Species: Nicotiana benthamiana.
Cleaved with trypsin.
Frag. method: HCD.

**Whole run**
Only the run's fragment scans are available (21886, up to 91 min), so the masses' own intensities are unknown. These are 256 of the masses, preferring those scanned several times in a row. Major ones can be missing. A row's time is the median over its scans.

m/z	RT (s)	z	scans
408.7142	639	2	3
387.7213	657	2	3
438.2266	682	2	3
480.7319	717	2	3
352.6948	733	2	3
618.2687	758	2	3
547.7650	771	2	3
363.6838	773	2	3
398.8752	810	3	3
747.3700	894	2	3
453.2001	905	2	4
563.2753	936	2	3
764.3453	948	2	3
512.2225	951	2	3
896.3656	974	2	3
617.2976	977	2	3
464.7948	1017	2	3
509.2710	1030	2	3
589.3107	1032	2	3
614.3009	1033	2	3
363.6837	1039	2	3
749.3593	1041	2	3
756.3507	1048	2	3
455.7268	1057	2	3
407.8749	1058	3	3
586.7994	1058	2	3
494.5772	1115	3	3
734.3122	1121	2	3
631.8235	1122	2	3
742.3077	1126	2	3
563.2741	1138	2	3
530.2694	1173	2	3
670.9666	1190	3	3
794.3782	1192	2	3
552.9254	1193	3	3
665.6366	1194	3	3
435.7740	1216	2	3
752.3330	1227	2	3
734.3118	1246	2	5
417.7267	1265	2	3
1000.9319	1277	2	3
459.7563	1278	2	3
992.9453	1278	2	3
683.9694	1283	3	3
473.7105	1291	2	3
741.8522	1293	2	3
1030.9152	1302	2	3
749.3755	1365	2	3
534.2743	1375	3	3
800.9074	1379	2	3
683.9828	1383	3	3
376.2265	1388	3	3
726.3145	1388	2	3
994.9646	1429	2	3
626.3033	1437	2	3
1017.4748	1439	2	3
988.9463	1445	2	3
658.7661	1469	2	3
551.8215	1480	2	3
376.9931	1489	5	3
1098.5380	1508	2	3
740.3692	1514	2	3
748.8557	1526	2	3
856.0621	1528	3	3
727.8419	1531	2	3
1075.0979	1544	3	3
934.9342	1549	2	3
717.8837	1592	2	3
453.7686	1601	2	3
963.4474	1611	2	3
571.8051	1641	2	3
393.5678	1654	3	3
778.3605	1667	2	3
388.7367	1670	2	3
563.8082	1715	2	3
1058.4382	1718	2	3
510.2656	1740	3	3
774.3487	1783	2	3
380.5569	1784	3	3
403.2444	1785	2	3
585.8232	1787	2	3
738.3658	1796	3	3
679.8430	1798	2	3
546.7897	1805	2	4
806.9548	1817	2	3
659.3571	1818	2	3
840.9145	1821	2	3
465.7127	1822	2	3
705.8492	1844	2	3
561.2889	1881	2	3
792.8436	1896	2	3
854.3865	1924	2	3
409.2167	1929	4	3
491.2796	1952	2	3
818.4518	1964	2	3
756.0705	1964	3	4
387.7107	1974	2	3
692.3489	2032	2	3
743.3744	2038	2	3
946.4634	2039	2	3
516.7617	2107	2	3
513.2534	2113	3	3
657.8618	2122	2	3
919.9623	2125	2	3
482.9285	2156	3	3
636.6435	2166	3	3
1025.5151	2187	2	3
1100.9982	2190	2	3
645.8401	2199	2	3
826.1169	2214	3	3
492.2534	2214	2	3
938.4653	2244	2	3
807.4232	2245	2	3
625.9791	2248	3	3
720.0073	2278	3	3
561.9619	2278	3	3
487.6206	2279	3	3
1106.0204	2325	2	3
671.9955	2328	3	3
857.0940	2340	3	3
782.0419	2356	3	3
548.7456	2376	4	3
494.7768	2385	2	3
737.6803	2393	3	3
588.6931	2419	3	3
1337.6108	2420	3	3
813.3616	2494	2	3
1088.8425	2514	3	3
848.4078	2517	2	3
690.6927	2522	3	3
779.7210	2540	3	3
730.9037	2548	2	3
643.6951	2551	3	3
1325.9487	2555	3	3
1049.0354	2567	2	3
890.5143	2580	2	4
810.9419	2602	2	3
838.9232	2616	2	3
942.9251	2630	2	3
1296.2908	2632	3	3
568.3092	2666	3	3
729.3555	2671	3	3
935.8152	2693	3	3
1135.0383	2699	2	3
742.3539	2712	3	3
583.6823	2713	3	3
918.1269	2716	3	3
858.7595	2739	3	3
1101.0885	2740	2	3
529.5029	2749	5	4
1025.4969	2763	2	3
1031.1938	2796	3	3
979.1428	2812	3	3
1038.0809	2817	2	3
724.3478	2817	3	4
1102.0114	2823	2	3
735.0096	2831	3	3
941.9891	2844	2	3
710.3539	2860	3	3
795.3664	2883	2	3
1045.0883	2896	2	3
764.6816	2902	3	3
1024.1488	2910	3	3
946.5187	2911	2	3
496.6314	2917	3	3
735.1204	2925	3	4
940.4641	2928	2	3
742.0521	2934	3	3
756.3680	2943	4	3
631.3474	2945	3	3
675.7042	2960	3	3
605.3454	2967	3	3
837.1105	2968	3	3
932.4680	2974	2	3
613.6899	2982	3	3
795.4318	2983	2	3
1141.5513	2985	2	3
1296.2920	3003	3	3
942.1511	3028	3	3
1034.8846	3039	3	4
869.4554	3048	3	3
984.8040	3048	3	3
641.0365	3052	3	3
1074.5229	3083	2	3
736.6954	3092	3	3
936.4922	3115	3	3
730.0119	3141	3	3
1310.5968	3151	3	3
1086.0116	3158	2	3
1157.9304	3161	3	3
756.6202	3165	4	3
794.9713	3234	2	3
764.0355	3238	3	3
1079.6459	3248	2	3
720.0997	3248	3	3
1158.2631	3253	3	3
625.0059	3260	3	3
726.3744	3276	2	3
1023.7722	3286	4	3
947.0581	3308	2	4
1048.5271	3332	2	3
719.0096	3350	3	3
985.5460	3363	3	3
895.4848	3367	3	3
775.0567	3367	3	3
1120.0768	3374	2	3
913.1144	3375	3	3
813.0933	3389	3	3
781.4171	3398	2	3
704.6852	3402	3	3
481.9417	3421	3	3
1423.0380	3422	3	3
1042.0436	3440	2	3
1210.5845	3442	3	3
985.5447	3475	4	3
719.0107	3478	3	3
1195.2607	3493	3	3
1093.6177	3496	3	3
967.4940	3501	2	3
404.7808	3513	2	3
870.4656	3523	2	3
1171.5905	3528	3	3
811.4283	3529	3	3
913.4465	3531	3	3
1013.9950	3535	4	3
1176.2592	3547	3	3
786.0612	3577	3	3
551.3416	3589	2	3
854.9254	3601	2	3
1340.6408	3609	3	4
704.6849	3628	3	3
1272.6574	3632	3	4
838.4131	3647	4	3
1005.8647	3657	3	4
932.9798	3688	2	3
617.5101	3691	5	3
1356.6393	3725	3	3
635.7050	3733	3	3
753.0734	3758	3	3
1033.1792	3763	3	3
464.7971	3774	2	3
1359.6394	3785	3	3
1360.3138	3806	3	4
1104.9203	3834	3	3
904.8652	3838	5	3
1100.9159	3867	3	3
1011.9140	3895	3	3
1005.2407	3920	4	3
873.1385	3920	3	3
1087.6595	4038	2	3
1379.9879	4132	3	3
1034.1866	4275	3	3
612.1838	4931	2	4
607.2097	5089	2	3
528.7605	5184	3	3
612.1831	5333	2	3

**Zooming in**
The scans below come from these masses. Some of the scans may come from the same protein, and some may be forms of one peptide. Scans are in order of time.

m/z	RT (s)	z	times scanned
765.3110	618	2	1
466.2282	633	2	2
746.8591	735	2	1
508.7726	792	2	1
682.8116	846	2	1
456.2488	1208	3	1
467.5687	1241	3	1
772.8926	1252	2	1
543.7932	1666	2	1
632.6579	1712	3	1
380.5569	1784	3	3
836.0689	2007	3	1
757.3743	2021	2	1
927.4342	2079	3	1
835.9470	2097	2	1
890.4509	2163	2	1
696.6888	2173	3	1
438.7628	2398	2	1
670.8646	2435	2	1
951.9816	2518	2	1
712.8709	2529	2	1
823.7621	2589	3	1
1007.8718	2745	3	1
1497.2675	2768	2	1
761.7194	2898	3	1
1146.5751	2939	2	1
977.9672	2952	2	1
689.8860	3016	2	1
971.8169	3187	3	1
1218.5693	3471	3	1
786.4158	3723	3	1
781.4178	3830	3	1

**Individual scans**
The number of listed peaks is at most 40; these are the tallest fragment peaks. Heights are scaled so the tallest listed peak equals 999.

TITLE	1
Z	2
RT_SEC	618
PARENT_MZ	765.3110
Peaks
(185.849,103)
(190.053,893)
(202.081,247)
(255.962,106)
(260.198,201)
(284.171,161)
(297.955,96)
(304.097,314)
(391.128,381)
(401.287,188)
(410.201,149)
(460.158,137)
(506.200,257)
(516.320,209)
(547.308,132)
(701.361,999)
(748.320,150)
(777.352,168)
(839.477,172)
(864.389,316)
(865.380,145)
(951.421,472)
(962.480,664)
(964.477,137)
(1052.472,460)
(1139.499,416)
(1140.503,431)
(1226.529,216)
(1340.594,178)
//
Candidates, best first:
* (+42.01)-M(+15.99)NSSTSSSDQYHK (0.99)
Peak annotations: [(284.171, "y2"), (777.352, "y6"), (864.389, "y7"), (951.421, "y8"), (1052.472, "y9"), (1139.499, "y10"), (1226.529, "y11"), (1340.594, "y12"), (190.053, "b1"), (304.097, "b2"), (391.128, "b3"), (460.158, "b4-18"), (202.081, "int(NS)"), (1140.503, "y10 M+1")]

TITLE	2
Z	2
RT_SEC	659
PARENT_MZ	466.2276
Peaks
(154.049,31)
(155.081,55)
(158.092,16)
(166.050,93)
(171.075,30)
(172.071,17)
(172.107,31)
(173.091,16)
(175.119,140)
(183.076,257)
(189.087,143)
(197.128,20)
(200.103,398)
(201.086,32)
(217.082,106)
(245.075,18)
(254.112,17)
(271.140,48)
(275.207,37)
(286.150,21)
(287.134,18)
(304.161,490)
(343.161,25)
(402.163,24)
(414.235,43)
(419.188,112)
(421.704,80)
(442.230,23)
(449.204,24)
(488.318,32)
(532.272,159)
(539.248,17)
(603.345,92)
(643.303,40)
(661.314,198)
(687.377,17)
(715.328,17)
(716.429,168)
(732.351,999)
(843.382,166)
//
Candidates, best first:
* AQAEIDER (0.99)
Peak annotations: [(175.119, "y1"), (304.161, "y2"), (419.188, "y3"), (532.272, "y4"), (661.314, "y5"), (732.351, "y6"), (200.103, "b2"), (271.140, "b3"), (158.092, "y1-17"), (286.150, "y2-18"), (287.134, "y2-17"), (402.163, "y3-17"), (643.303, "y5-18"), (715.328, "y6-17"), (843.382, "y7-17"), (421.704, "y7-18(2+)"), (183.076, "b2-17"), (254.112, "b3-17"), (172.107, "a2"), (173.091, "int(AE-28)"), (201.086, "int(AE)"), (217.082, "int(DE-28)"), (245.075, "int(DE)"), (442.230, "int(QAEI)")]

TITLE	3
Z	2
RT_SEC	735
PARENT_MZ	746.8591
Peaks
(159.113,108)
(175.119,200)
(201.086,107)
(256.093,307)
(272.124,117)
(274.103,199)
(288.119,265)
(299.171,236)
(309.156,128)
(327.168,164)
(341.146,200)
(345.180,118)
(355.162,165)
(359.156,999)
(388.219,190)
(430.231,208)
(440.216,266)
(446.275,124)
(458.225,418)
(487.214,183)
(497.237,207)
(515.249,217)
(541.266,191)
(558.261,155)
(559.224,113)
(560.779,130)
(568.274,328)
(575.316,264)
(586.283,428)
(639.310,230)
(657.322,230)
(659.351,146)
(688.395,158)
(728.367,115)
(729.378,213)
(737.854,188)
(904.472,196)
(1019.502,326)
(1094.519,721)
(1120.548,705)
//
Candidates, best first:
* EGSVTDSEIEGNKK (0.99)
Peak annotations: [(446.275, "y4"), (575.316, "y5"), (688.395, "y6"), (904.472, "y8"), (1019.502, "y9"), (1120.548, "y10"), (560.779, "y10(2+)"), (274.103, "b3"), (256.093, "b3-18"), (355.162, "b4-18"), (737.854, "prec-18(2+)")]

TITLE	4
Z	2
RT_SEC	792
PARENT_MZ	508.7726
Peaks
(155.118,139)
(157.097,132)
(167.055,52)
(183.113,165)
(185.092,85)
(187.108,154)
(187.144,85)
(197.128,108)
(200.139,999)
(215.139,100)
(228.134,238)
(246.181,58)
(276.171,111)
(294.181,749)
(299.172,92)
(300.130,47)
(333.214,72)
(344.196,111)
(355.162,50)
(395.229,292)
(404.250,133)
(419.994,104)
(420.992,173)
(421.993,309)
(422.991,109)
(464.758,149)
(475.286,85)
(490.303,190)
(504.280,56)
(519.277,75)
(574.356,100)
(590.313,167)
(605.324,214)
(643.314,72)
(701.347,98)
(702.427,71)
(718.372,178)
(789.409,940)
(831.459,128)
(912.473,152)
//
Candidates, best first:
* NIAQADASVK (0.99)
Peak annotations: [(246.181, "y2"), (333.214, "y3"), (404.250, "y4"), (519.277, "y5"), (590.313, "y6"), (718.372, "y7"), (789.409, "y8"), (228.134, "b2"), (299.172, "b3"), (701.347, "y7-17"), (200.139, "a2"), (187.108, "int(SV)")]

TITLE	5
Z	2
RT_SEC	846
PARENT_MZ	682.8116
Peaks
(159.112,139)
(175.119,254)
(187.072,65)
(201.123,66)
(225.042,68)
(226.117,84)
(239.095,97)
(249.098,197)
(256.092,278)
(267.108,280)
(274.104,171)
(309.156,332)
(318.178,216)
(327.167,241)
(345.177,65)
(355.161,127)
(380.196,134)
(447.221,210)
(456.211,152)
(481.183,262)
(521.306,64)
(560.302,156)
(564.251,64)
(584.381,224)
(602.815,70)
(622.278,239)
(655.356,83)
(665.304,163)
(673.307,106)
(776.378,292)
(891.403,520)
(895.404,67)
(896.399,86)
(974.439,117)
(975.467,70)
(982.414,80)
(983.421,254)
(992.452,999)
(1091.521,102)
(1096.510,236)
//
Compared with scan 3, the neutral mass is about 128.10 Da lighter. Shared peaks include scan 3's b3. Moved by the same mass: that scan's y4 to 318.178 (y3 here), y5 to 447.221 (y4 here), y6 to 560.302 (y5 here), y8 to 776.378 (y7 here), y9 to 891.403 (y8 here).
Candidates, best first:
* EGSVTDSEIEGNK (0.99)
Peak annotations: [(318.178, "y3"), (447.221, "y4"), (560.302, "y5"), (345.177, "y6(2+)"), (776.378, "y7"), (891.403, "y8"), (992.452, "y9"), (1091.521, "y10"), (187.072, "b2"), (274.104, "b3"), (974.439, "y9-18"), (256.092, "b3-18"), (355.161, "b4-18"), (456.211, "b5-18"), (201.123, "int(VT)")]

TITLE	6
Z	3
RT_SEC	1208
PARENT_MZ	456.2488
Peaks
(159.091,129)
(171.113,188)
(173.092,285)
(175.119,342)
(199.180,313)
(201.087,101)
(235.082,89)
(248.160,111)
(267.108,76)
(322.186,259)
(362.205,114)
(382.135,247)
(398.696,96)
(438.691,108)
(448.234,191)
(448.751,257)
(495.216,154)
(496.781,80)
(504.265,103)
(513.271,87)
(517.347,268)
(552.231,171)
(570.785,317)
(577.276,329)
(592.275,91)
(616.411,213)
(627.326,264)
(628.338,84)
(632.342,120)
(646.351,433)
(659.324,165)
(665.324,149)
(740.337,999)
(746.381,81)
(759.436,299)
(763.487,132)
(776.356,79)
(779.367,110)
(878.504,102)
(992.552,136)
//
Candidates, best first:
* IIDEHLGNINTK (0.99)
Peak annotations: [(248.160, "y2"), (362.205, "y3"), (646.351, "y6"), (759.436, "y7"), (448.751, "y8(2+)"), (513.271, "y9(2+)"), (570.785, "y10(2+)"), (627.326, "y11(2+)"), (173.092, "y3-17(2+)"), (628.338, "y6-18"), (504.265, "y9-18(2+)"), (199.180, "a2"), (382.135, "int(DEH)"), (495.216, "int(IDEH)")]

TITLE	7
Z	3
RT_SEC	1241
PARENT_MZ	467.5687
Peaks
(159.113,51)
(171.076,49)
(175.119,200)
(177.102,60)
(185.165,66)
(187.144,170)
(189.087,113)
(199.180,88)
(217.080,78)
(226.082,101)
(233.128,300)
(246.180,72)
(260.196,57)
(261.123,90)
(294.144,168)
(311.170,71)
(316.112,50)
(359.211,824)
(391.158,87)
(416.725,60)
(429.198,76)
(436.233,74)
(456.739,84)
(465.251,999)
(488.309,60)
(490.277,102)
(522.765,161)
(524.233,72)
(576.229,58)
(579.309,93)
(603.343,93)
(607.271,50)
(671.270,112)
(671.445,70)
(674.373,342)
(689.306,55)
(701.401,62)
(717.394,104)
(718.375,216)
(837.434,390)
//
Candidates, best first:
* ENIDPDARPFAR (0.99)
Peak annotations: [(175.119, "y1"), (490.277, "y4"), (359.211, "y6(2+)"), (416.725, "y7(2+)"), (465.251, "y8(2+)"), (522.765, "y9(2+)"), (579.309, "y10(2+)"), (456.739, "y8-17(2+)"), (226.082, "b2-18")]

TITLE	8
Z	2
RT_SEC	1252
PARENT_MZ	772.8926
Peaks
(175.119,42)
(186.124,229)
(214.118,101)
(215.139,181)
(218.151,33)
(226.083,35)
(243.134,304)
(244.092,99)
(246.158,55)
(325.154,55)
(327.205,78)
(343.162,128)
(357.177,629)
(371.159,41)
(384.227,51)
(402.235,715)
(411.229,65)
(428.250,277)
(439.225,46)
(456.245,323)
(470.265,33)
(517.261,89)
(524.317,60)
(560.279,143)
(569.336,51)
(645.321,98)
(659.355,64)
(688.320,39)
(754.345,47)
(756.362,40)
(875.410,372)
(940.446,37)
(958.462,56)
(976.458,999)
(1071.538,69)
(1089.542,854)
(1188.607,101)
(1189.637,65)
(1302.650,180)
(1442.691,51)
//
Candidates, best first:
* IENVLTTEQDPSAK (0.99)
Peak annotations: [(218.151, "y2"), (402.235, "y4"), (517.261, "y5"), (645.321, "y6"), (875.410, "y8"), (976.458, "y9"), (1089.542, "y10"), (1188.607, "y11"), (1302.650, "y12"), (243.134, "b2"), (357.177, "b3"), (456.245, "b4"), (384.227, "y4-18"), (1071.538, "y10-18"), (215.139, "a2"), (428.250, "a4"), (186.124, "int(NV-28)"), (214.118, "int(NV)"), (226.083, "int(EN-18)"), (244.092, "int(EN)"), (327.205, "int(NVL)"), (343.162, "int(ENV)"), (371.159, "int(DPSA)")]

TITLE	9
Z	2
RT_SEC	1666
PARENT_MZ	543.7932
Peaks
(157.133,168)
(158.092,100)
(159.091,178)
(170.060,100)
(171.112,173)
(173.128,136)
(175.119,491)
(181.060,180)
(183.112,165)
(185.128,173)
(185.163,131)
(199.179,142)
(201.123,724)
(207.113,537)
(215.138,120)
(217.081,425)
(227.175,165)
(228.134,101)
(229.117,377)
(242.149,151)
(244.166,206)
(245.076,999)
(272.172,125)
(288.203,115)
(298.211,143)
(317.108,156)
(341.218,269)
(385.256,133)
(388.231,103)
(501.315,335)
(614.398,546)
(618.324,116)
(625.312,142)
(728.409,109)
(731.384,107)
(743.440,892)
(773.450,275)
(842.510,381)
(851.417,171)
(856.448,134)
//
Candidates, best first:
* DEVEILNVR (0.99)
Peak annotations: [(175.119, "y1"), (388.231, "y3"), (501.315, "y4"), (614.398, "y5"), (743.440, "y6"), (842.510, "y7"), (245.076, "b2"), (158.092, "y1-17"), (217.081, "a2"), (199.179, "int(IL-28)"), (201.123, "int(EV-28)"), (227.175, "int(IL)"), (228.134, "int(LN)"), (229.117, "int(EV)"), (341.218, "int(ILN)")]

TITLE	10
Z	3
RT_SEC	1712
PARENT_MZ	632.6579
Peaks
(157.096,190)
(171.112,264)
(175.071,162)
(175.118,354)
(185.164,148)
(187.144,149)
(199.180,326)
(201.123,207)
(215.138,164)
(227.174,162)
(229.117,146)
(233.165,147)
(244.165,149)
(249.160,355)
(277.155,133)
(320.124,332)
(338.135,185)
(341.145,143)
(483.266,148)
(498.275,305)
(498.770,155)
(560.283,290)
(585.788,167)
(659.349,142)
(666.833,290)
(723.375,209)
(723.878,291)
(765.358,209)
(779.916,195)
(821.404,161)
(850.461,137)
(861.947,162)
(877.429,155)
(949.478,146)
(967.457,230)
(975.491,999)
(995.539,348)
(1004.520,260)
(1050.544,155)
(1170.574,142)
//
Candidates, best first:
* SSYLINDKPLSC(+57.02)ETLR (0.90)
Peak annotations: [(175.118, "y1"), (765.358, "y6"), (975.491, "y8"), (666.833, "y11(2+)"), (723.375, "y12(2+)"), (779.916, "y13(2+)"), (175.071, "b2"), (338.135, "b3"), (320.124, "b3-18"), (723.878, "y12(2+) M+1")]

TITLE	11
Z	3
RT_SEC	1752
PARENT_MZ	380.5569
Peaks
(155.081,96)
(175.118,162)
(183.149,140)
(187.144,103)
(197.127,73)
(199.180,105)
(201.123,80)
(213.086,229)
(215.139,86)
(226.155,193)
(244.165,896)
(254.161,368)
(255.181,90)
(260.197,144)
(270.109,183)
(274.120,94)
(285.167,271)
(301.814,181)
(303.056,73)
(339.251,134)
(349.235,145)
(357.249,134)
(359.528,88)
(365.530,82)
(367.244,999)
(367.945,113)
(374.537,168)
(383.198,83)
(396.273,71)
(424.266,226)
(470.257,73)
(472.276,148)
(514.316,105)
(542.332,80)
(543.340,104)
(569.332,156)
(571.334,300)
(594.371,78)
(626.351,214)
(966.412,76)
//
Candidates, best first:
* RPLFGPDLPK (0.99)
Peak annotations: [(244.165, "y2"), (357.249, "y3"), (472.276, "y4"), (569.332, "y5"), (285.167, "y5(2+)"), (626.351, "y6"), (254.161, "b2"), (367.244, "b3"), (514.316, "b4"), (571.334, "b5"), (226.155, "y2-18"), (349.235, "b3-18"), (175.118, "b3-18(2+)"), (339.251, "a3"), (543.340, "a5"), (155.081, "int(GP)"), (213.086, "int(PD)"), (270.109, "int(GPD)")]

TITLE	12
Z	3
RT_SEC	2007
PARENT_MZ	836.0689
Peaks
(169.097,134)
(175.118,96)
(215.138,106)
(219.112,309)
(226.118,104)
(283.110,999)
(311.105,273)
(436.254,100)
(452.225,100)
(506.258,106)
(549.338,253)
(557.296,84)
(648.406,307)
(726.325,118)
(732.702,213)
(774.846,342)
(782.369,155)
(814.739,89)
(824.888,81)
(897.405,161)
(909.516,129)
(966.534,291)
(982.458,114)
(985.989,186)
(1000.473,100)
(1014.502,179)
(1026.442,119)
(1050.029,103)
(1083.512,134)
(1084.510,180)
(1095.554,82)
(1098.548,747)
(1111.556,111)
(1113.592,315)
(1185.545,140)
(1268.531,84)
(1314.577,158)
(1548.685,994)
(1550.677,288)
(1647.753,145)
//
Candidates, best first:
* M(+15.99)YPAGPLLVPHESSEETTVGGYR (0.99)
Peak annotations: [(175.118, "y1"), (452.225, "y4"), (1185.545, "y11"), (1314.577, "y12"), (726.325, "y13(2+)"), (1548.685, "y14"), (774.846, "y14(2+)"), (1647.753, "y15"), (985.989, "y18(2+)"), (1014.502, "y19(2+)"), (1050.029, "y20(2+)"), (1098.548, "y21(2+)"), (732.702, "y21(3+)"), (311.105, "b2"), (283.110, "a2"), (814.739, "prec-64(3+)"), (169.097, "int(PA)"), (226.118, "int(PAG)"), (436.254, "int(PAGPL)"), (549.338, "int(PAGPLL)")]

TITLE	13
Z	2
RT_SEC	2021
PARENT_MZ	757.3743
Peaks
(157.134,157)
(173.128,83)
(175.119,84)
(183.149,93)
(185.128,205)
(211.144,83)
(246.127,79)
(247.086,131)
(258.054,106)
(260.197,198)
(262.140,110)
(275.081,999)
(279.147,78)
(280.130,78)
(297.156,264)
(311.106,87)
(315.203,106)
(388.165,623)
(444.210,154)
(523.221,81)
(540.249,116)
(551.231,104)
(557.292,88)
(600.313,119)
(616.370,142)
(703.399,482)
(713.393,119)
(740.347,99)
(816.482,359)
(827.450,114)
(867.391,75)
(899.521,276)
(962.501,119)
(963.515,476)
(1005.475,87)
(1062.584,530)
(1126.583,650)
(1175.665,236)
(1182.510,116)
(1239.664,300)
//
Candidates, best first:
* NC(+57.02)LYM(+15.99)ISNEIIK (0.99)
Peak annotations: [(260.197, "y2"), (616.370, "y5"), (703.399, "y6"), (816.482, "y7"), (963.515, "y8"), (1126.583, "y9"), (1239.664, "y10"), (275.081, "b2"), (388.165, "b3"), (551.231, "b4"), (899.521, "y8-64"), (1062.584, "y9-64"), (1175.665, "y10-64"), (258.054, "b2-17"), (247.086, "a2"), (311.106, "int(YM(+15.99))"), (444.210, "int(ISNE)")]

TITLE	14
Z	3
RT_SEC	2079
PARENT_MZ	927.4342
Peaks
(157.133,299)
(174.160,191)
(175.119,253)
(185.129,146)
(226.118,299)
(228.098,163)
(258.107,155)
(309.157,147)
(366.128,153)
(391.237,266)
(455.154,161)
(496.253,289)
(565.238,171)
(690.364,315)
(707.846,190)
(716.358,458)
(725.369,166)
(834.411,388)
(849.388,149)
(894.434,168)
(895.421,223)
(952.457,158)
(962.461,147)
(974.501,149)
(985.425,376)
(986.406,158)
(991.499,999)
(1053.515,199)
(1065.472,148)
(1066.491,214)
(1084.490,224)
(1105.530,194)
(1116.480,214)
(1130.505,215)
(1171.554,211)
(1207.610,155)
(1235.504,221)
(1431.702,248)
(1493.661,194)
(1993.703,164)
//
Candidates, best first:
* ALEEQYGGEEELPQTNPGFNNAPFK isolated at M+1 (0.90)
Peak annotations: [(391.237, "y3"), (690.364, "y6"), (894.434, "y8"), (991.499, "y9"), (496.253, "y9(2+)"), (1105.530, "y10"), (1431.702, "y13"), (716.358, "y13(2+)"), (185.129, "b2"), (1235.504, "b11"), (707.846, "y13-17(2+)"), (157.133, "a2"), (226.118, "int(PQ)"), (258.107, "int(EQ)")]

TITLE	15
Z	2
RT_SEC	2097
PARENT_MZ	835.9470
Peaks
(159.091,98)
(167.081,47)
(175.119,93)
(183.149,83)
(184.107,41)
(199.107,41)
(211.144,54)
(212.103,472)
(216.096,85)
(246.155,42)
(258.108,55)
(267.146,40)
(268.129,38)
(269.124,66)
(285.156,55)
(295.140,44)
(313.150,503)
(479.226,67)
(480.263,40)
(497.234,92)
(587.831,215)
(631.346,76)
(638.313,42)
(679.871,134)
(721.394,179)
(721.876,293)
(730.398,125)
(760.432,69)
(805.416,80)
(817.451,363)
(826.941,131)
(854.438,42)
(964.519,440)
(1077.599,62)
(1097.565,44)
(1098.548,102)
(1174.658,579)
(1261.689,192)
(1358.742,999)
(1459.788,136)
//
Candidates, best first:
* PNTPSPIFGGSTGGLLR (0.99)
Peak annotations: [(175.119, "y1"), (760.432, "y8"), (817.451, "y9"), (964.519, "y10"), (1077.599, "y11"), (1174.658, "y12"), (587.831, "y12(2+)"), (1261.689, "y13"), (631.346, "y13(2+)"), (1358.742, "y14"), (679.871, "y14(2+)"), (1459.788, "y15"), (730.398, "y15(2+)"), (212.103, "b2"), (313.150, "b3"), (497.234, "b5"), (854.438, "b8"), (721.394, "y15-18(2+)"), (295.140, "b3-18"), (479.226, "b5-18"), (184.107, "a2"), (285.156, "a3"), (826.941, "prec-18(2+)"), (183.149, "int(PI-28)"), (199.107, "int(TP)"), (211.144, "int(PI)"), (216.096, "int(NT)")]

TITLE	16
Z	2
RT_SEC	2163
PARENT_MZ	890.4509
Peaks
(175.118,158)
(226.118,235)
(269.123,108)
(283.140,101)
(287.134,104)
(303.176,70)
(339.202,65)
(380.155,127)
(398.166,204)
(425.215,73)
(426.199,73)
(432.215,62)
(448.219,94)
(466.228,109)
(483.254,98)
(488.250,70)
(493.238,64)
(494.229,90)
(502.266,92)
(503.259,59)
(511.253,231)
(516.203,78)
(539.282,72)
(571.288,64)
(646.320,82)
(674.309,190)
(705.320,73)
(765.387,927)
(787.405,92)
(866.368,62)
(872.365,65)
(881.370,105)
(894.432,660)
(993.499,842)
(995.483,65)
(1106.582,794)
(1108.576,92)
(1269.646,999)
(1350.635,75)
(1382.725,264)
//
Candidates, best first:
* DGPQLYLVEPSGVSYR (0.99)
Peak annotations: [(175.118, "y1"), (425.215, "y3"), (765.387, "y7"), (894.432, "y8"), (993.499, "y9"), (1106.582, "y10"), (1269.646, "y11"), (1382.725, "y12"), (398.166, "b4"), (511.253, "b5"), (674.309, "b6"), (787.405, "b7"), (488.250, "y9-18(2+)"), (380.155, "b4-18"), (493.238, "b5-18"), (494.229, "b5-17"), (483.254, "a5"), (646.320, "a6"), (226.118, "int(PQ)"), (283.140, "int(GPQ)"), (339.202, "int(PQL)"), (502.266, "int(PQLY)")]

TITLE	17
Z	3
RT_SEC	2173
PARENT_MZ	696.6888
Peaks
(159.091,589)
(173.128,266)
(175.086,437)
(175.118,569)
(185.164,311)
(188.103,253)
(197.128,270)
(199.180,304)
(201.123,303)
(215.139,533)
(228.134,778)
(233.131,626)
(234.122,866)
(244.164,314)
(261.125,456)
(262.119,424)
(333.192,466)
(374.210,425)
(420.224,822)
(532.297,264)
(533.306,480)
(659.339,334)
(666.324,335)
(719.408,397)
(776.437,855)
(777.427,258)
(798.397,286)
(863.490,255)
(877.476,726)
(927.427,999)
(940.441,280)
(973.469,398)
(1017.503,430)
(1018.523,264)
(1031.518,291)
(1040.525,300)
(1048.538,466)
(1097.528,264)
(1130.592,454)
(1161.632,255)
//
Candidates, best first:
* NFTLHEGQLGNTGSVISWK (0.99)
Peak annotations: [(333.192, "y2"), (420.224, "y3"), (533.306, "y4"), (719.408, "y6"), (776.437, "y7"), (877.476, "y8"), (1048.538, "y10"), (1161.632, "y11"), (262.119, "b2"), (927.427, "b8"), (1040.525, "b9"), (1097.528, "b10"), (1031.518, "y10-17"), (798.397, "y15-17(2+)"), (234.122, "a2"), (173.128, "int(IS-28)"), (197.128, "int(TL-18)"), (201.123, "int(IS)"), (215.139, "int(TL)"), (159.091, "imm(W)")]

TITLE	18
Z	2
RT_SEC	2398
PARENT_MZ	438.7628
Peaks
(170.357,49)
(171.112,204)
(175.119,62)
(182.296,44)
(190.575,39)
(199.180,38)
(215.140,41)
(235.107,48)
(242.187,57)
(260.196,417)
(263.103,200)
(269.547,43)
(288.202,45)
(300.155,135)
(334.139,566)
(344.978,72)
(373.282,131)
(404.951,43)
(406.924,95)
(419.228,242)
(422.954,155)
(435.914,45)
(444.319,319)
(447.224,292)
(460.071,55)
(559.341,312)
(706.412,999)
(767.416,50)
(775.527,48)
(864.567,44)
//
Candidates, best first:
* GIFDAILK (0.99)
Peak annotations: [(260.196, "y2"), (373.282, "y3"), (444.319, "y4"), (559.341, "y5"), (706.412, "y6"), (171.112, "b2"), (242.187, "y2-18"), (235.107, "int(FD-28)"), (263.103, "int(FD)"), (300.155, "int(DAI)"), (334.139, "int(FDA)"), (447.224, "int(IFDA)")]

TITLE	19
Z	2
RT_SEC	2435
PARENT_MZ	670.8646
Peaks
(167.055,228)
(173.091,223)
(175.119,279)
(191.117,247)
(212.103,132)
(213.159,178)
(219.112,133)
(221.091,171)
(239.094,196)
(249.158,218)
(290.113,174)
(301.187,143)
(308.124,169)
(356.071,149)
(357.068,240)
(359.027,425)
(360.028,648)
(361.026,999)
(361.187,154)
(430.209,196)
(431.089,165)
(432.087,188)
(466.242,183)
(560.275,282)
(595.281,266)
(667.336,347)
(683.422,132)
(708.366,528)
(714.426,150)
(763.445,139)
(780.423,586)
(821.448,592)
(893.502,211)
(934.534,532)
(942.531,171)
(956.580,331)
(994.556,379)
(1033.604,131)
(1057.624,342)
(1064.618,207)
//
Candidates, best first:
* YGSVLLLEFGSR (0.99)
Peak annotations: [(175.119, "y1"), (466.242, "y4"), (595.281, "y5"), (708.366, "y6"), (821.448, "y7"), (934.534, "y8"), (1033.604, "y9"), (221.091, "b2"), (308.124, "b3"), (290.113, "b3-18")]

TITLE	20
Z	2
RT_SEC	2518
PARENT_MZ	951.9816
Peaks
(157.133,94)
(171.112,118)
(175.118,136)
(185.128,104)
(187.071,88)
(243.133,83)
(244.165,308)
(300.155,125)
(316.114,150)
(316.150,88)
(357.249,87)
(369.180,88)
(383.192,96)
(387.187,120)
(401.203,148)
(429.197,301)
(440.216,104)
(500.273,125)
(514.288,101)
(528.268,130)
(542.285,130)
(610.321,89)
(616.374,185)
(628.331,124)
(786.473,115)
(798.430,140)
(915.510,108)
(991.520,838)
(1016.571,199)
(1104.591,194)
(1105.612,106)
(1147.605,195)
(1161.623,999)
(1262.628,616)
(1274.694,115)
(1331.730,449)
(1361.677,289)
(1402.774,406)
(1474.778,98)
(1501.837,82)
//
Candidates, best first:
* IGEELVDMTEGTGLTLPK (0.90)
Peak annotations: [(244.165, "y2"), (357.249, "y3"), (786.473, "y8"), (915.510, "y9"), (1016.571, "y10"), (1147.605, "y11"), (1262.628, "y12"), (1361.677, "y13"), (1474.778, "y14"), (171.112, "b2"), (300.155, "b3"), (429.197, "b4"), (542.285, "b5"), (500.273, "y10-17(2+)"), (401.203, "a4"), (514.288, "a5"), (316.114, "int(GEE)")]

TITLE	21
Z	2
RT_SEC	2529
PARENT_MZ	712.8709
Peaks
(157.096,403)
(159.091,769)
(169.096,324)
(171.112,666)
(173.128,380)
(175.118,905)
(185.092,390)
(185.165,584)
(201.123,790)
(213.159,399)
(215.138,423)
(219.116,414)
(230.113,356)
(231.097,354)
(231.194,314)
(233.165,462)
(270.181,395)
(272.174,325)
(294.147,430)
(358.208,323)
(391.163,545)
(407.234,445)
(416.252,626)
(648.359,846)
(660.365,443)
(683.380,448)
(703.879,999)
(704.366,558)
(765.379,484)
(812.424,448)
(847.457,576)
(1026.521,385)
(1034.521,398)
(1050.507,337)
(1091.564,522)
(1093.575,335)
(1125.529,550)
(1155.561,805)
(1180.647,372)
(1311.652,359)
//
Candidates, best first:
* LGVEDVEYLLM(+15.99)K (0.99)
Peak annotations: [(294.147, "y2"), (407.234, "y3"), (683.380, "y5"), (812.424, "y6"), (1026.521, "y8"), (1155.561, "y9"), (1311.652, "y11"), (171.112, "b2"), (270.181, "b3"), (1091.564, "y9-64"), (704.366, "prec-17(2+)")]

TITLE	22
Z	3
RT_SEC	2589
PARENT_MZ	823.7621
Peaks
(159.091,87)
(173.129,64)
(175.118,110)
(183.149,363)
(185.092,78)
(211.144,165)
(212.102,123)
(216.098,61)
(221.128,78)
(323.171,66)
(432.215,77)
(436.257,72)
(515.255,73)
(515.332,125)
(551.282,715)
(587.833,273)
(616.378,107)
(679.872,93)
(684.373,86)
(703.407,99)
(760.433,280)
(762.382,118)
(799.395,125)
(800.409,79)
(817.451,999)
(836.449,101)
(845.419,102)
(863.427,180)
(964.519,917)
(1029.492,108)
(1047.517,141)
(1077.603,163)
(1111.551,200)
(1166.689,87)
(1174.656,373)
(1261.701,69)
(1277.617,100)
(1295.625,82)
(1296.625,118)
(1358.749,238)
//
Compared with scan 15, the neutral mass is about 798.39 Da heavier. Shared peaks include scan 15's y9, y10, y11, y12, y12(2+), y13, y14 and y14(2+). Moved by the same mass: that scan's b3 to 1111.551 (b10 here), b5 to 1295.625 (b12 here).
Candidates, best first:
* FTPPQLDPNTPSPIFGGSTGGLLR (0.99)
Peak annotations: [(175.118, "y1"), (515.332, "y5"), (616.378, "y6"), (703.407, "y7"), (760.433, "y8"), (817.451, "y9"), (964.519, "y10"), (1077.603, "y11"), (1174.656, "y12"), (587.833, "y12(2+)"), (1261.701, "y13"), (1358.749, "y14"), (679.872, "y14(2+)"), (684.373, "b6"), (799.395, "b7"), (1111.551, "b10"), (1295.625, "b12"), (1277.617, "b12-18"), (221.128, "a2"), (183.149, "int(PI-28)"), (185.092, "int(PS)"), (211.144, "int(PI)"), (212.102, "int(PN)"), (216.098, "int(NT)"), (323.171, "int(PPQ)"), (436.257, "int(PPQL)"), (551.282, "int(PPQLD)"), (1296.625, "b12 M+1")]

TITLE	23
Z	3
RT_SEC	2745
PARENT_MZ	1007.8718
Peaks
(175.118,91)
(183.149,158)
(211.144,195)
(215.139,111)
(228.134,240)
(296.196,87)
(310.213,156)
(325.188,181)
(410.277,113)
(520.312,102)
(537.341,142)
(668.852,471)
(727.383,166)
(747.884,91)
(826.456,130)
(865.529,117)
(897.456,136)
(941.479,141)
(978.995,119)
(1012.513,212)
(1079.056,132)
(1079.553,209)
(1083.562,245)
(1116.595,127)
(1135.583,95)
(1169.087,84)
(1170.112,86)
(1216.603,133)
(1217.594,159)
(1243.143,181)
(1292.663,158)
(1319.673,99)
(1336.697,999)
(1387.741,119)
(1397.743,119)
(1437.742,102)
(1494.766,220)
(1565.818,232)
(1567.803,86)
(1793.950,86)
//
Candidates, best first:
* LNPLVSQLSLYDIAGTPGVAADVSHINTR (0.99)
Peak annotations: [(175.118, "y1"), (727.383, "y6"), (826.456, "y7"), (941.479, "y8"), (1012.513, "y9"), (1083.562, "y10"), (1336.697, "y13"), (668.852, "y13(2+)"), (1437.742, "y14"), (1494.766, "y15"), (747.884, "y15(2+)"), (1565.818, "y16"), (897.456, "y18(2+)"), (978.995, "y19(2+)"), (1079.056, "y21(2+)"), (1135.583, "y22(2+)"), (1243.143, "y24(2+)"), (1292.663, "y25(2+)"), (1397.743, "y27(2+)"), (228.134, "b2"), (325.188, "b3"), (537.341, "b5"), (865.529, "b8"), (1319.673, "y13-17"), (520.312, "b5-17"), (183.149, "int(PL-28)"), (211.144, "int(PL)"), (310.213, "int(PLV)"), (1079.553, "y21(2+) M+1")]

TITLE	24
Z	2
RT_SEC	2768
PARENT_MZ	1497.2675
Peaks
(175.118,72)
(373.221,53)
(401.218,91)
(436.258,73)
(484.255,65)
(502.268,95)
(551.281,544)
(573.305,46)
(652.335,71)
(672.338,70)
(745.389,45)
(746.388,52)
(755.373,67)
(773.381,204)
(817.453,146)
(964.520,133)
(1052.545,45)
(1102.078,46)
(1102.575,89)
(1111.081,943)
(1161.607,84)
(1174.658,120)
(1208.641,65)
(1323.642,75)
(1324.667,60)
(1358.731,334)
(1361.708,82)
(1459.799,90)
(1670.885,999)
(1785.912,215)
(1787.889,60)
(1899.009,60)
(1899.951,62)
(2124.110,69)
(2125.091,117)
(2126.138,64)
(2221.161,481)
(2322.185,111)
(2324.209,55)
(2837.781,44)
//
Against scan 22, this peptide measures about 524.26 Da heavier. Shared peaks include scan 22's y1, y9, y10, y12 and y14. Moved by the same mass: scan 22's b6 to 1208.641 (b12 here), b7 to 1323.642 (b13 here).
Candidates, best first:
* AEAPVGFTPPQLDPNTPSPIFGGSTGGLLR (0.90)
Peak annotations: [(175.118, "y1"), (817.453, "y9"), (964.520, "y10"), (1174.658, "y12"), (1358.731, "y14"), (1459.799, "y15"), (1670.885, "y17"), (1785.912, "y18"), (1899.009, "y19"), (2124.110, "y21"), (2221.161, "y22"), (1111.081, "y22(2+)"), (2322.185, "y23"), (1161.607, "y23(2+)"), (1361.708, "y27(2+)"), (672.338, "b7"), (773.381, "b8"), (1208.641, "b12"), (1323.642, "b13"), (1102.078, "y22-18(2+)"), (1102.575, "y22-17(2+)"), (755.373, "b8-18"), (745.389, "a8"), (401.218, "int(PVGF)"), (436.258, "int(PPQL)"), (502.268, "int(PVGFT)"), (551.281, "int(PPQLD)")]

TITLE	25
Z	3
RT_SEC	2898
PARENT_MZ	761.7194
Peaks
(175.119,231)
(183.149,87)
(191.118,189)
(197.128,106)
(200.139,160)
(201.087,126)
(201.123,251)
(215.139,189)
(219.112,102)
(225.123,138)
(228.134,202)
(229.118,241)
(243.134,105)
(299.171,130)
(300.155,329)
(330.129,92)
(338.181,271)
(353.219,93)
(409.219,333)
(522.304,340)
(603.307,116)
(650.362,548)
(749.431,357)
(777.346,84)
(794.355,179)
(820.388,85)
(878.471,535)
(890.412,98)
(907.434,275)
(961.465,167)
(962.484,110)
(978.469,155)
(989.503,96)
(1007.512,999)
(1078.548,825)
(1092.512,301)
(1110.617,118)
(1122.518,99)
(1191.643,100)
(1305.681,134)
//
Candidates, best first:
* AFSNM(+15.99)LNLANLAEEVQIAYR (0.99)
Peak annotations: [(175.119, "y1"), (338.181, "y2"), (409.219, "y3"), (522.304, "y4"), (650.362, "y5"), (749.431, "y6"), (878.471, "y7"), (1007.512, "y8"), (1078.548, "y9"), (1191.643, "y10"), (1305.681, "y11"), (989.503, "y17(2+)"), (219.112, "b2"), (794.355, "b7"), (907.434, "b8"), (978.469, "b9"), (1092.512, "b10"), (890.412, "b8-17"), (191.118, "a2"), (200.139, "int(LN-28)"), (201.087, "int(AE)"), (201.123, "int(EV-28)"), (228.134, "int(LN)"), (229.118, "int(EV)"), (299.171, "int(NLA)"), (330.129, "int(AEE)")]

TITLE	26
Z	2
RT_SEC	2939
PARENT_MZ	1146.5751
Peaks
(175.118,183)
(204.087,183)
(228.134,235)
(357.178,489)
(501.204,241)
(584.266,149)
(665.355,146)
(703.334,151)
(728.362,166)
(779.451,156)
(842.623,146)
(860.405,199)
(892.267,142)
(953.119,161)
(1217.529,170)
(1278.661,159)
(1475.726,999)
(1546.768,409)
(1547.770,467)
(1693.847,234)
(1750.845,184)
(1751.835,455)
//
Candidates, best first:
* LNELAGFAPDQEIDLFEEIK isolated at M+1 (0.90)
Peak annotations: [(665.355, "y5"), (1475.726, "y12"), (1546.768, "y13"), (1693.847, "y14"), (1750.845, "y15"), (228.134, "b2"), (357.178, "b3"), (728.362, "b7-17"), (1547.770, "y13 M+1"), (1751.835, "y15 M+1")]

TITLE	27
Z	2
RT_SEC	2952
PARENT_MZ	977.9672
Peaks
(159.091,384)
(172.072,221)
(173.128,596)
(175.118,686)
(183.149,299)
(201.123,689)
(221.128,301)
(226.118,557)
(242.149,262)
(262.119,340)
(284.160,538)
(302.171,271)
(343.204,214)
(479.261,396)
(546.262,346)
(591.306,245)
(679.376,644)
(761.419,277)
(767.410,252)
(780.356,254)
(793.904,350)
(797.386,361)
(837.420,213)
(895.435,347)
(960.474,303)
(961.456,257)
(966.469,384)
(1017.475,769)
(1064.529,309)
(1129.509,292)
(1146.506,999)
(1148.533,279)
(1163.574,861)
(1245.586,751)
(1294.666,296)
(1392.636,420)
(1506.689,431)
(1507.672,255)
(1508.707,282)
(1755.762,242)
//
Candidates, best first:
* SITFNFVEGYMNELYK (0.99)
Peak annotations: [(797.386, "y6"), (1017.475, "y8"), (1146.506, "y9"), (1245.586, "y10"), (1392.636, "y11"), (1506.689, "y12"), (201.123, "b2"), (302.171, "b3"), (780.356, "y6-17"), (1129.509, "y9-17"), (284.160, "b3-18"), (546.262, "b5-17"), (173.128, "a2"), (262.119, "int(FN)")]

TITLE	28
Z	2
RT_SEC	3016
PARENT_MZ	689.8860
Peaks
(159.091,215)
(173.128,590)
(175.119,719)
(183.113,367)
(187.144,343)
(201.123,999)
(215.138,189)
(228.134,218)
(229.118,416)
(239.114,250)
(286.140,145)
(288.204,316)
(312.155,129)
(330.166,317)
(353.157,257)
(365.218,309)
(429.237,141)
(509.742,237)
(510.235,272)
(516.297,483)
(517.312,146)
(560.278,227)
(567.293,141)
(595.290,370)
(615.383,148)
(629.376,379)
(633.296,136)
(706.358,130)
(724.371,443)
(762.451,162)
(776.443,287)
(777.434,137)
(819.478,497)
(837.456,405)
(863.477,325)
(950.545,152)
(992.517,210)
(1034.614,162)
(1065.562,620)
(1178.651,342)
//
Candidates, best first:
* VTLDLIEMVFAK (0.99)
Peak annotations: [(365.218, "y3"), (724.371, "y6"), (837.456, "y7"), (950.545, "y8"), (1065.562, "y9"), (1178.651, "y10"), (201.123, "b2"), (429.237, "b4"), (706.358, "y6-18"), (183.113, "b2-18"), (173.128, "a2"), (312.155, "int(TLD-18)"), (330.166, "int(TLD)")]

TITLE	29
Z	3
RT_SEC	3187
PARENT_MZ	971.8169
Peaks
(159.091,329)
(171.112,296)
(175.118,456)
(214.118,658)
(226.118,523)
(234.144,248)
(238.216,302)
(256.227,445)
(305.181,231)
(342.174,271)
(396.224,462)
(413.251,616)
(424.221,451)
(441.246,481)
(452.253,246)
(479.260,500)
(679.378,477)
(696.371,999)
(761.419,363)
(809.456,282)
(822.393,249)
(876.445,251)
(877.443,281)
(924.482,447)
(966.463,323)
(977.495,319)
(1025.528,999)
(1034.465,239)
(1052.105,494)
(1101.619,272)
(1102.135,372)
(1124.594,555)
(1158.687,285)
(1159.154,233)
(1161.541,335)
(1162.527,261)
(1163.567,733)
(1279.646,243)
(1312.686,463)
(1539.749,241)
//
Candidates, best first:
* GLNGVPDVVEC(+57.02)SFVQSTVTDLPFFASK (0.90)
Peak annotations: [(234.144, "y2"), (305.181, "y3"), (452.253, "y4"), (696.371, "y6"), (809.456, "y7"), (924.482, "y8"), (1025.528, "y9"), (1124.594, "y10"), (1312.686, "y12"), (171.112, "b2"), (342.174, "b4"), (441.246, "b5"), (396.224, "y7-18(2+)"), (424.221, "b5-17"), (413.251, "a5")]

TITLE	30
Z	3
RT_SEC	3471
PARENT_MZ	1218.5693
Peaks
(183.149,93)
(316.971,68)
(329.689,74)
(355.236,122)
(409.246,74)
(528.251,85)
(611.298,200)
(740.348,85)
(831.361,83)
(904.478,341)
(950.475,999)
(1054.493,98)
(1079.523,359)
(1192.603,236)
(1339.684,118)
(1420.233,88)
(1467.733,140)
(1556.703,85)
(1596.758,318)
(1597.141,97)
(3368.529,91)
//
Candidates, best first:
* QLLAN(+0.98)GYSDVSEESTFTNVEQFLEPLELC(+57.02)YR isolated at M+1 (0.75)
* QLLANGYSDVSEESTFTN(+0.98)VEQFLEPLELC(+57.02)YR isolated at M+1 (0.10)
* another sequence or form (0.15)
Peak annotations (top candidate): [(611.298, "y4"), (740.348, "y5"), (950.475, "y7"), (1079.523, "y8"), (1192.603, "y9"), (1339.684, "y10"), (1467.733, "y11"), (1596.758, "y12"), (1556.703, "y26(2+)"), (355.236, "b3"), (409.246, "b4-17")]

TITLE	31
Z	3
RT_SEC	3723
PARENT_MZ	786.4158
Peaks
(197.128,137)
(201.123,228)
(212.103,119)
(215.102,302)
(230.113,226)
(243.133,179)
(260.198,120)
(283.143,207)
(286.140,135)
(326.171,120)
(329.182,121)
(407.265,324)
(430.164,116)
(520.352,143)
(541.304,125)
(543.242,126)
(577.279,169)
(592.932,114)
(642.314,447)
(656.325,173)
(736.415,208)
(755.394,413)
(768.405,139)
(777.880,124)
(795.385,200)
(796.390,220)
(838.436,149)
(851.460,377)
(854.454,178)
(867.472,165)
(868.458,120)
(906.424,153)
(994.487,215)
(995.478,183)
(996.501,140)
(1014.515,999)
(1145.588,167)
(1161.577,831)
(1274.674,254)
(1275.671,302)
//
Candidates, best first:
* VDAGADLIVTQLFYDTDIFLK (0.99)
Peak annotations: [(260.198, "y2"), (407.265, "y3"), (520.352, "y4"), (736.415, "y6"), (851.460, "y7"), (1014.515, "y8"), (1161.577, "y9"), (1274.674, "y10"), (215.102, "b2"), (286.140, "b3"), (642.314, "b7"), (755.394, "b8"), (854.454, "b9"), (996.501, "y8-18"), (201.123, "int(VT)"), (212.103, "int(TQ-18)"), (230.113, "int(TQ)"), (329.182, "int(VTQ)"), (1275.671, "y10 M+1")]

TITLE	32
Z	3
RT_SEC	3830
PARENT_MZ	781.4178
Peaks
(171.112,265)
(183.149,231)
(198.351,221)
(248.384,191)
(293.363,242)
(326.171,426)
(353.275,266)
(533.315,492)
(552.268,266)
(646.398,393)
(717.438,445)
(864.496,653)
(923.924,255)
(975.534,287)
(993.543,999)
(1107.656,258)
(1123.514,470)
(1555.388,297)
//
Candidates, best first:
* LNENTPEPLDLLEFAIC(+57.02)LLK (0.90)
Peak annotations: [(533.315, "y4"), (646.398, "y5"), (717.438, "y6"), (864.496, "y7"), (993.543, "y8"), (1123.514, "b10"), (975.534, "y8-18"), (326.171, "int(PLD)"), (552.268, "int(PEPLD)")]

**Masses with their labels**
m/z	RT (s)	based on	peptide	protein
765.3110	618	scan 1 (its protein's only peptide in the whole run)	(+42.01)-M(+15.99)NSSTSSSDQYHK	Protein PLANT CADMIUM RESISTANCE 2-like (A0A1U7VKF1) (rests on one peptide)
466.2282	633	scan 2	AQAEIDER	Isoflavone 2'-hydroxylase-like (A0A1U7YBQ6)
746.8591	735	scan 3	EGSVTDSEIEGNKK	Isoflavone 2'-hydroxylase-like (A0A1U7YBQ6)
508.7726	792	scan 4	NIAQADASVK	D-3-phosphoglycerate dehydrogenase (A0A1U7UZI5)
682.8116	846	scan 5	EGSVTDSEIEGNK	Isoflavone 2'-hydroxylase-like (A0A1U7YBQ6)
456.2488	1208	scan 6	IIDEHLGNINTK	Methylenetetrahydrofolate reductase (A0A1S4DQY5)
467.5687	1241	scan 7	ENIDPDARPFAR	NAD-dependent malic enzyme, mitochondrial (A0AC58UJE0)
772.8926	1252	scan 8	IENVLTTEQDPSAK	a variant or close relative of Coatomer subunit beta (A0A1U7WSC0)
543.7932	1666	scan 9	DEVEILNVR	ubiquitinyl hydrolase 1 (A0A1U7YGD6)
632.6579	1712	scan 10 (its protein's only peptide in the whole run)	SSYLINDKPLSC(+57.02)ETLR	Uncharacterized protein LOC104219737 (A0A1U7W3B8) (rests on one peptide)
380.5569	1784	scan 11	RPLFGPDLPK	Phosphoenolpyruvate carboxylase (A0A1S4D398)
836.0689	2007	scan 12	M(+15.99)YPAGPLLVPHESSEETTVGGYR	Isoflavone 2'-hydroxylase-like (A0A1U7YBQ6)
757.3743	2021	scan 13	NC(+57.02)LYM(+15.99)ISNEIIK	rpl20
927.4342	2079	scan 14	ALEEQYGGEEELPQTNPGFNNAPFK isolated at M+1	a variant or close relative of ubiquitinyl hydrolase 1 (A0A1U7YGD6)
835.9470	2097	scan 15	PNTPSPIFGGSTGGLLR	psaD
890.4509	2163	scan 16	DGPQLYLVEPSGVSYR	Proteasome subunit alpha type (A0A1U7WEH6)
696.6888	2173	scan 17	NFTLHEGQLGNTGSVISWK	MLP-like protein 43 (A0A5B9Y6Q5)
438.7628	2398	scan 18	GIFDAILK	non-specific serine/threonine protein kinase (A0A1U7Y9E9)
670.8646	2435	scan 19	YGSVLLLEFGSR	Isoflavone 2'-hydroxylase-like (A0A1U7YBQ6)
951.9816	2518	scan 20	IGEELVDMTEGTGLTLPK	Isoflavone 2'-hydroxylase-like (A0A1U7YBQ6)
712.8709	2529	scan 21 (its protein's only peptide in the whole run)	LGVEDVEYLLM(+15.99)K	26S proteasome non-ATPase regulatory subunit 13 homolog B (A0A1U7V9F6) (rests on one peptide)
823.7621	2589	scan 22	FTPPQLDPNTPSPIFGGSTGGLLR	psaD
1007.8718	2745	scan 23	LNPLVSQLSLYDIAGTPGVAADVSHINTR	Malate dehydrogenase (A0A1U7VD24)
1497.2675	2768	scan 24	AEAPVGFTPPQLDPNTPSPIFGGSTGGLLR	psaD
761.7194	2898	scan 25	AFSNM(+15.99)LNLANLAEEVQIAYR	Phosphoenolpyruvate carboxylase (A0A1S4D398)
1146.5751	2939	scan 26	LNELAGFAPDQEIDLFEEIK isolated at M+1	ubiquitinyl hydrolase 1 (A0A1U7YGD6)
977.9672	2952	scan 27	SITFNFVEGYMNELYK	MLP-like protein 43 (A0A5B9Y6Q5)
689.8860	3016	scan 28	VTLDLIEMVFAK	Phosphoenolpyruvate carboxylase (A0A1S4D398)
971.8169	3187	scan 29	GLNGVPDVVEC(+57.02)SFVQSTVTDLPFFASK	Malate dehydrogenase (A0A1U7VD24)
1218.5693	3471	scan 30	QLLAN(+0.98)GYSDVSEESTFTNVEQFLEPLELC(+57.02)YR isolated at M+1 (uncertain)	Phosphoenolpyruvate carboxylase (A0A1S4D398)
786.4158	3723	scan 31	VDAGADLIVTQLFYDTDIFLK	Methylenetetrahydrofolate reductase (A0A1S4DQY5)
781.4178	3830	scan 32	LNENTPEPLDLLEFAIC(+57.02)LLK	MLP-like protein 43 (A0A5B9Y6Q5)

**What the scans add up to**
- Scans 2, 3, 5, 12, 19 and 20: 6 peptides of Isoflavone 2'-hydroxylase-like (LOC104242824, A0A1U7YBQ6, Nicotiana sylvestris). These scans cover residues 70-81, 272-285, 343-350, 378-400 and 480-497 of its 518 residues.
- Scans 6 and 31: 2 peptides of Methylenetetrahydrofolate reductase (LOC107832493, A0A1S4DQY5, Nicotiana tabacum). These scans cover residues 183-203 and 423-434 of its 594 residues.
- Scans 9, 14 and 26: 3 peptides of ubiquitinyl hydrolase 1 (LOC104246813, A0A1U7YGD6, Nicotiana sylvestris) or of its close relatives.
- Scans 11, 25, 28 and 30: 4 peptides of Phosphoenolpyruvate carboxylase (LOC107825450, A0A1S4D398, Nicotiana tabacum). These scans cover residues 96-115, 384-414, 491-500 and 817-828 of its 964 residues.
- Scans 15, 22 and 24: 3 peptides of Photosystem I reaction center subunit II, chloroplastic (psaD, P29302, Nicotiana sylvestris). These scans cover residues 57-86 of its 204 residues.
- Scans 17, 27 and 32: 3 peptides of MLP-like protein 43 (A0A5B9Y6Q5, Nicotiana benthamiana). These scans cover residues 41-59, 81-96 and 118-137 of its 146 residues.
- Scans 23 and 29: 2 peptides of Malate dehydrogenase (LOC104212592, A0A1U7VD24, Nicotiana sylvestris). These scans cover residues 50-78 and 269-295 of its 341 residues.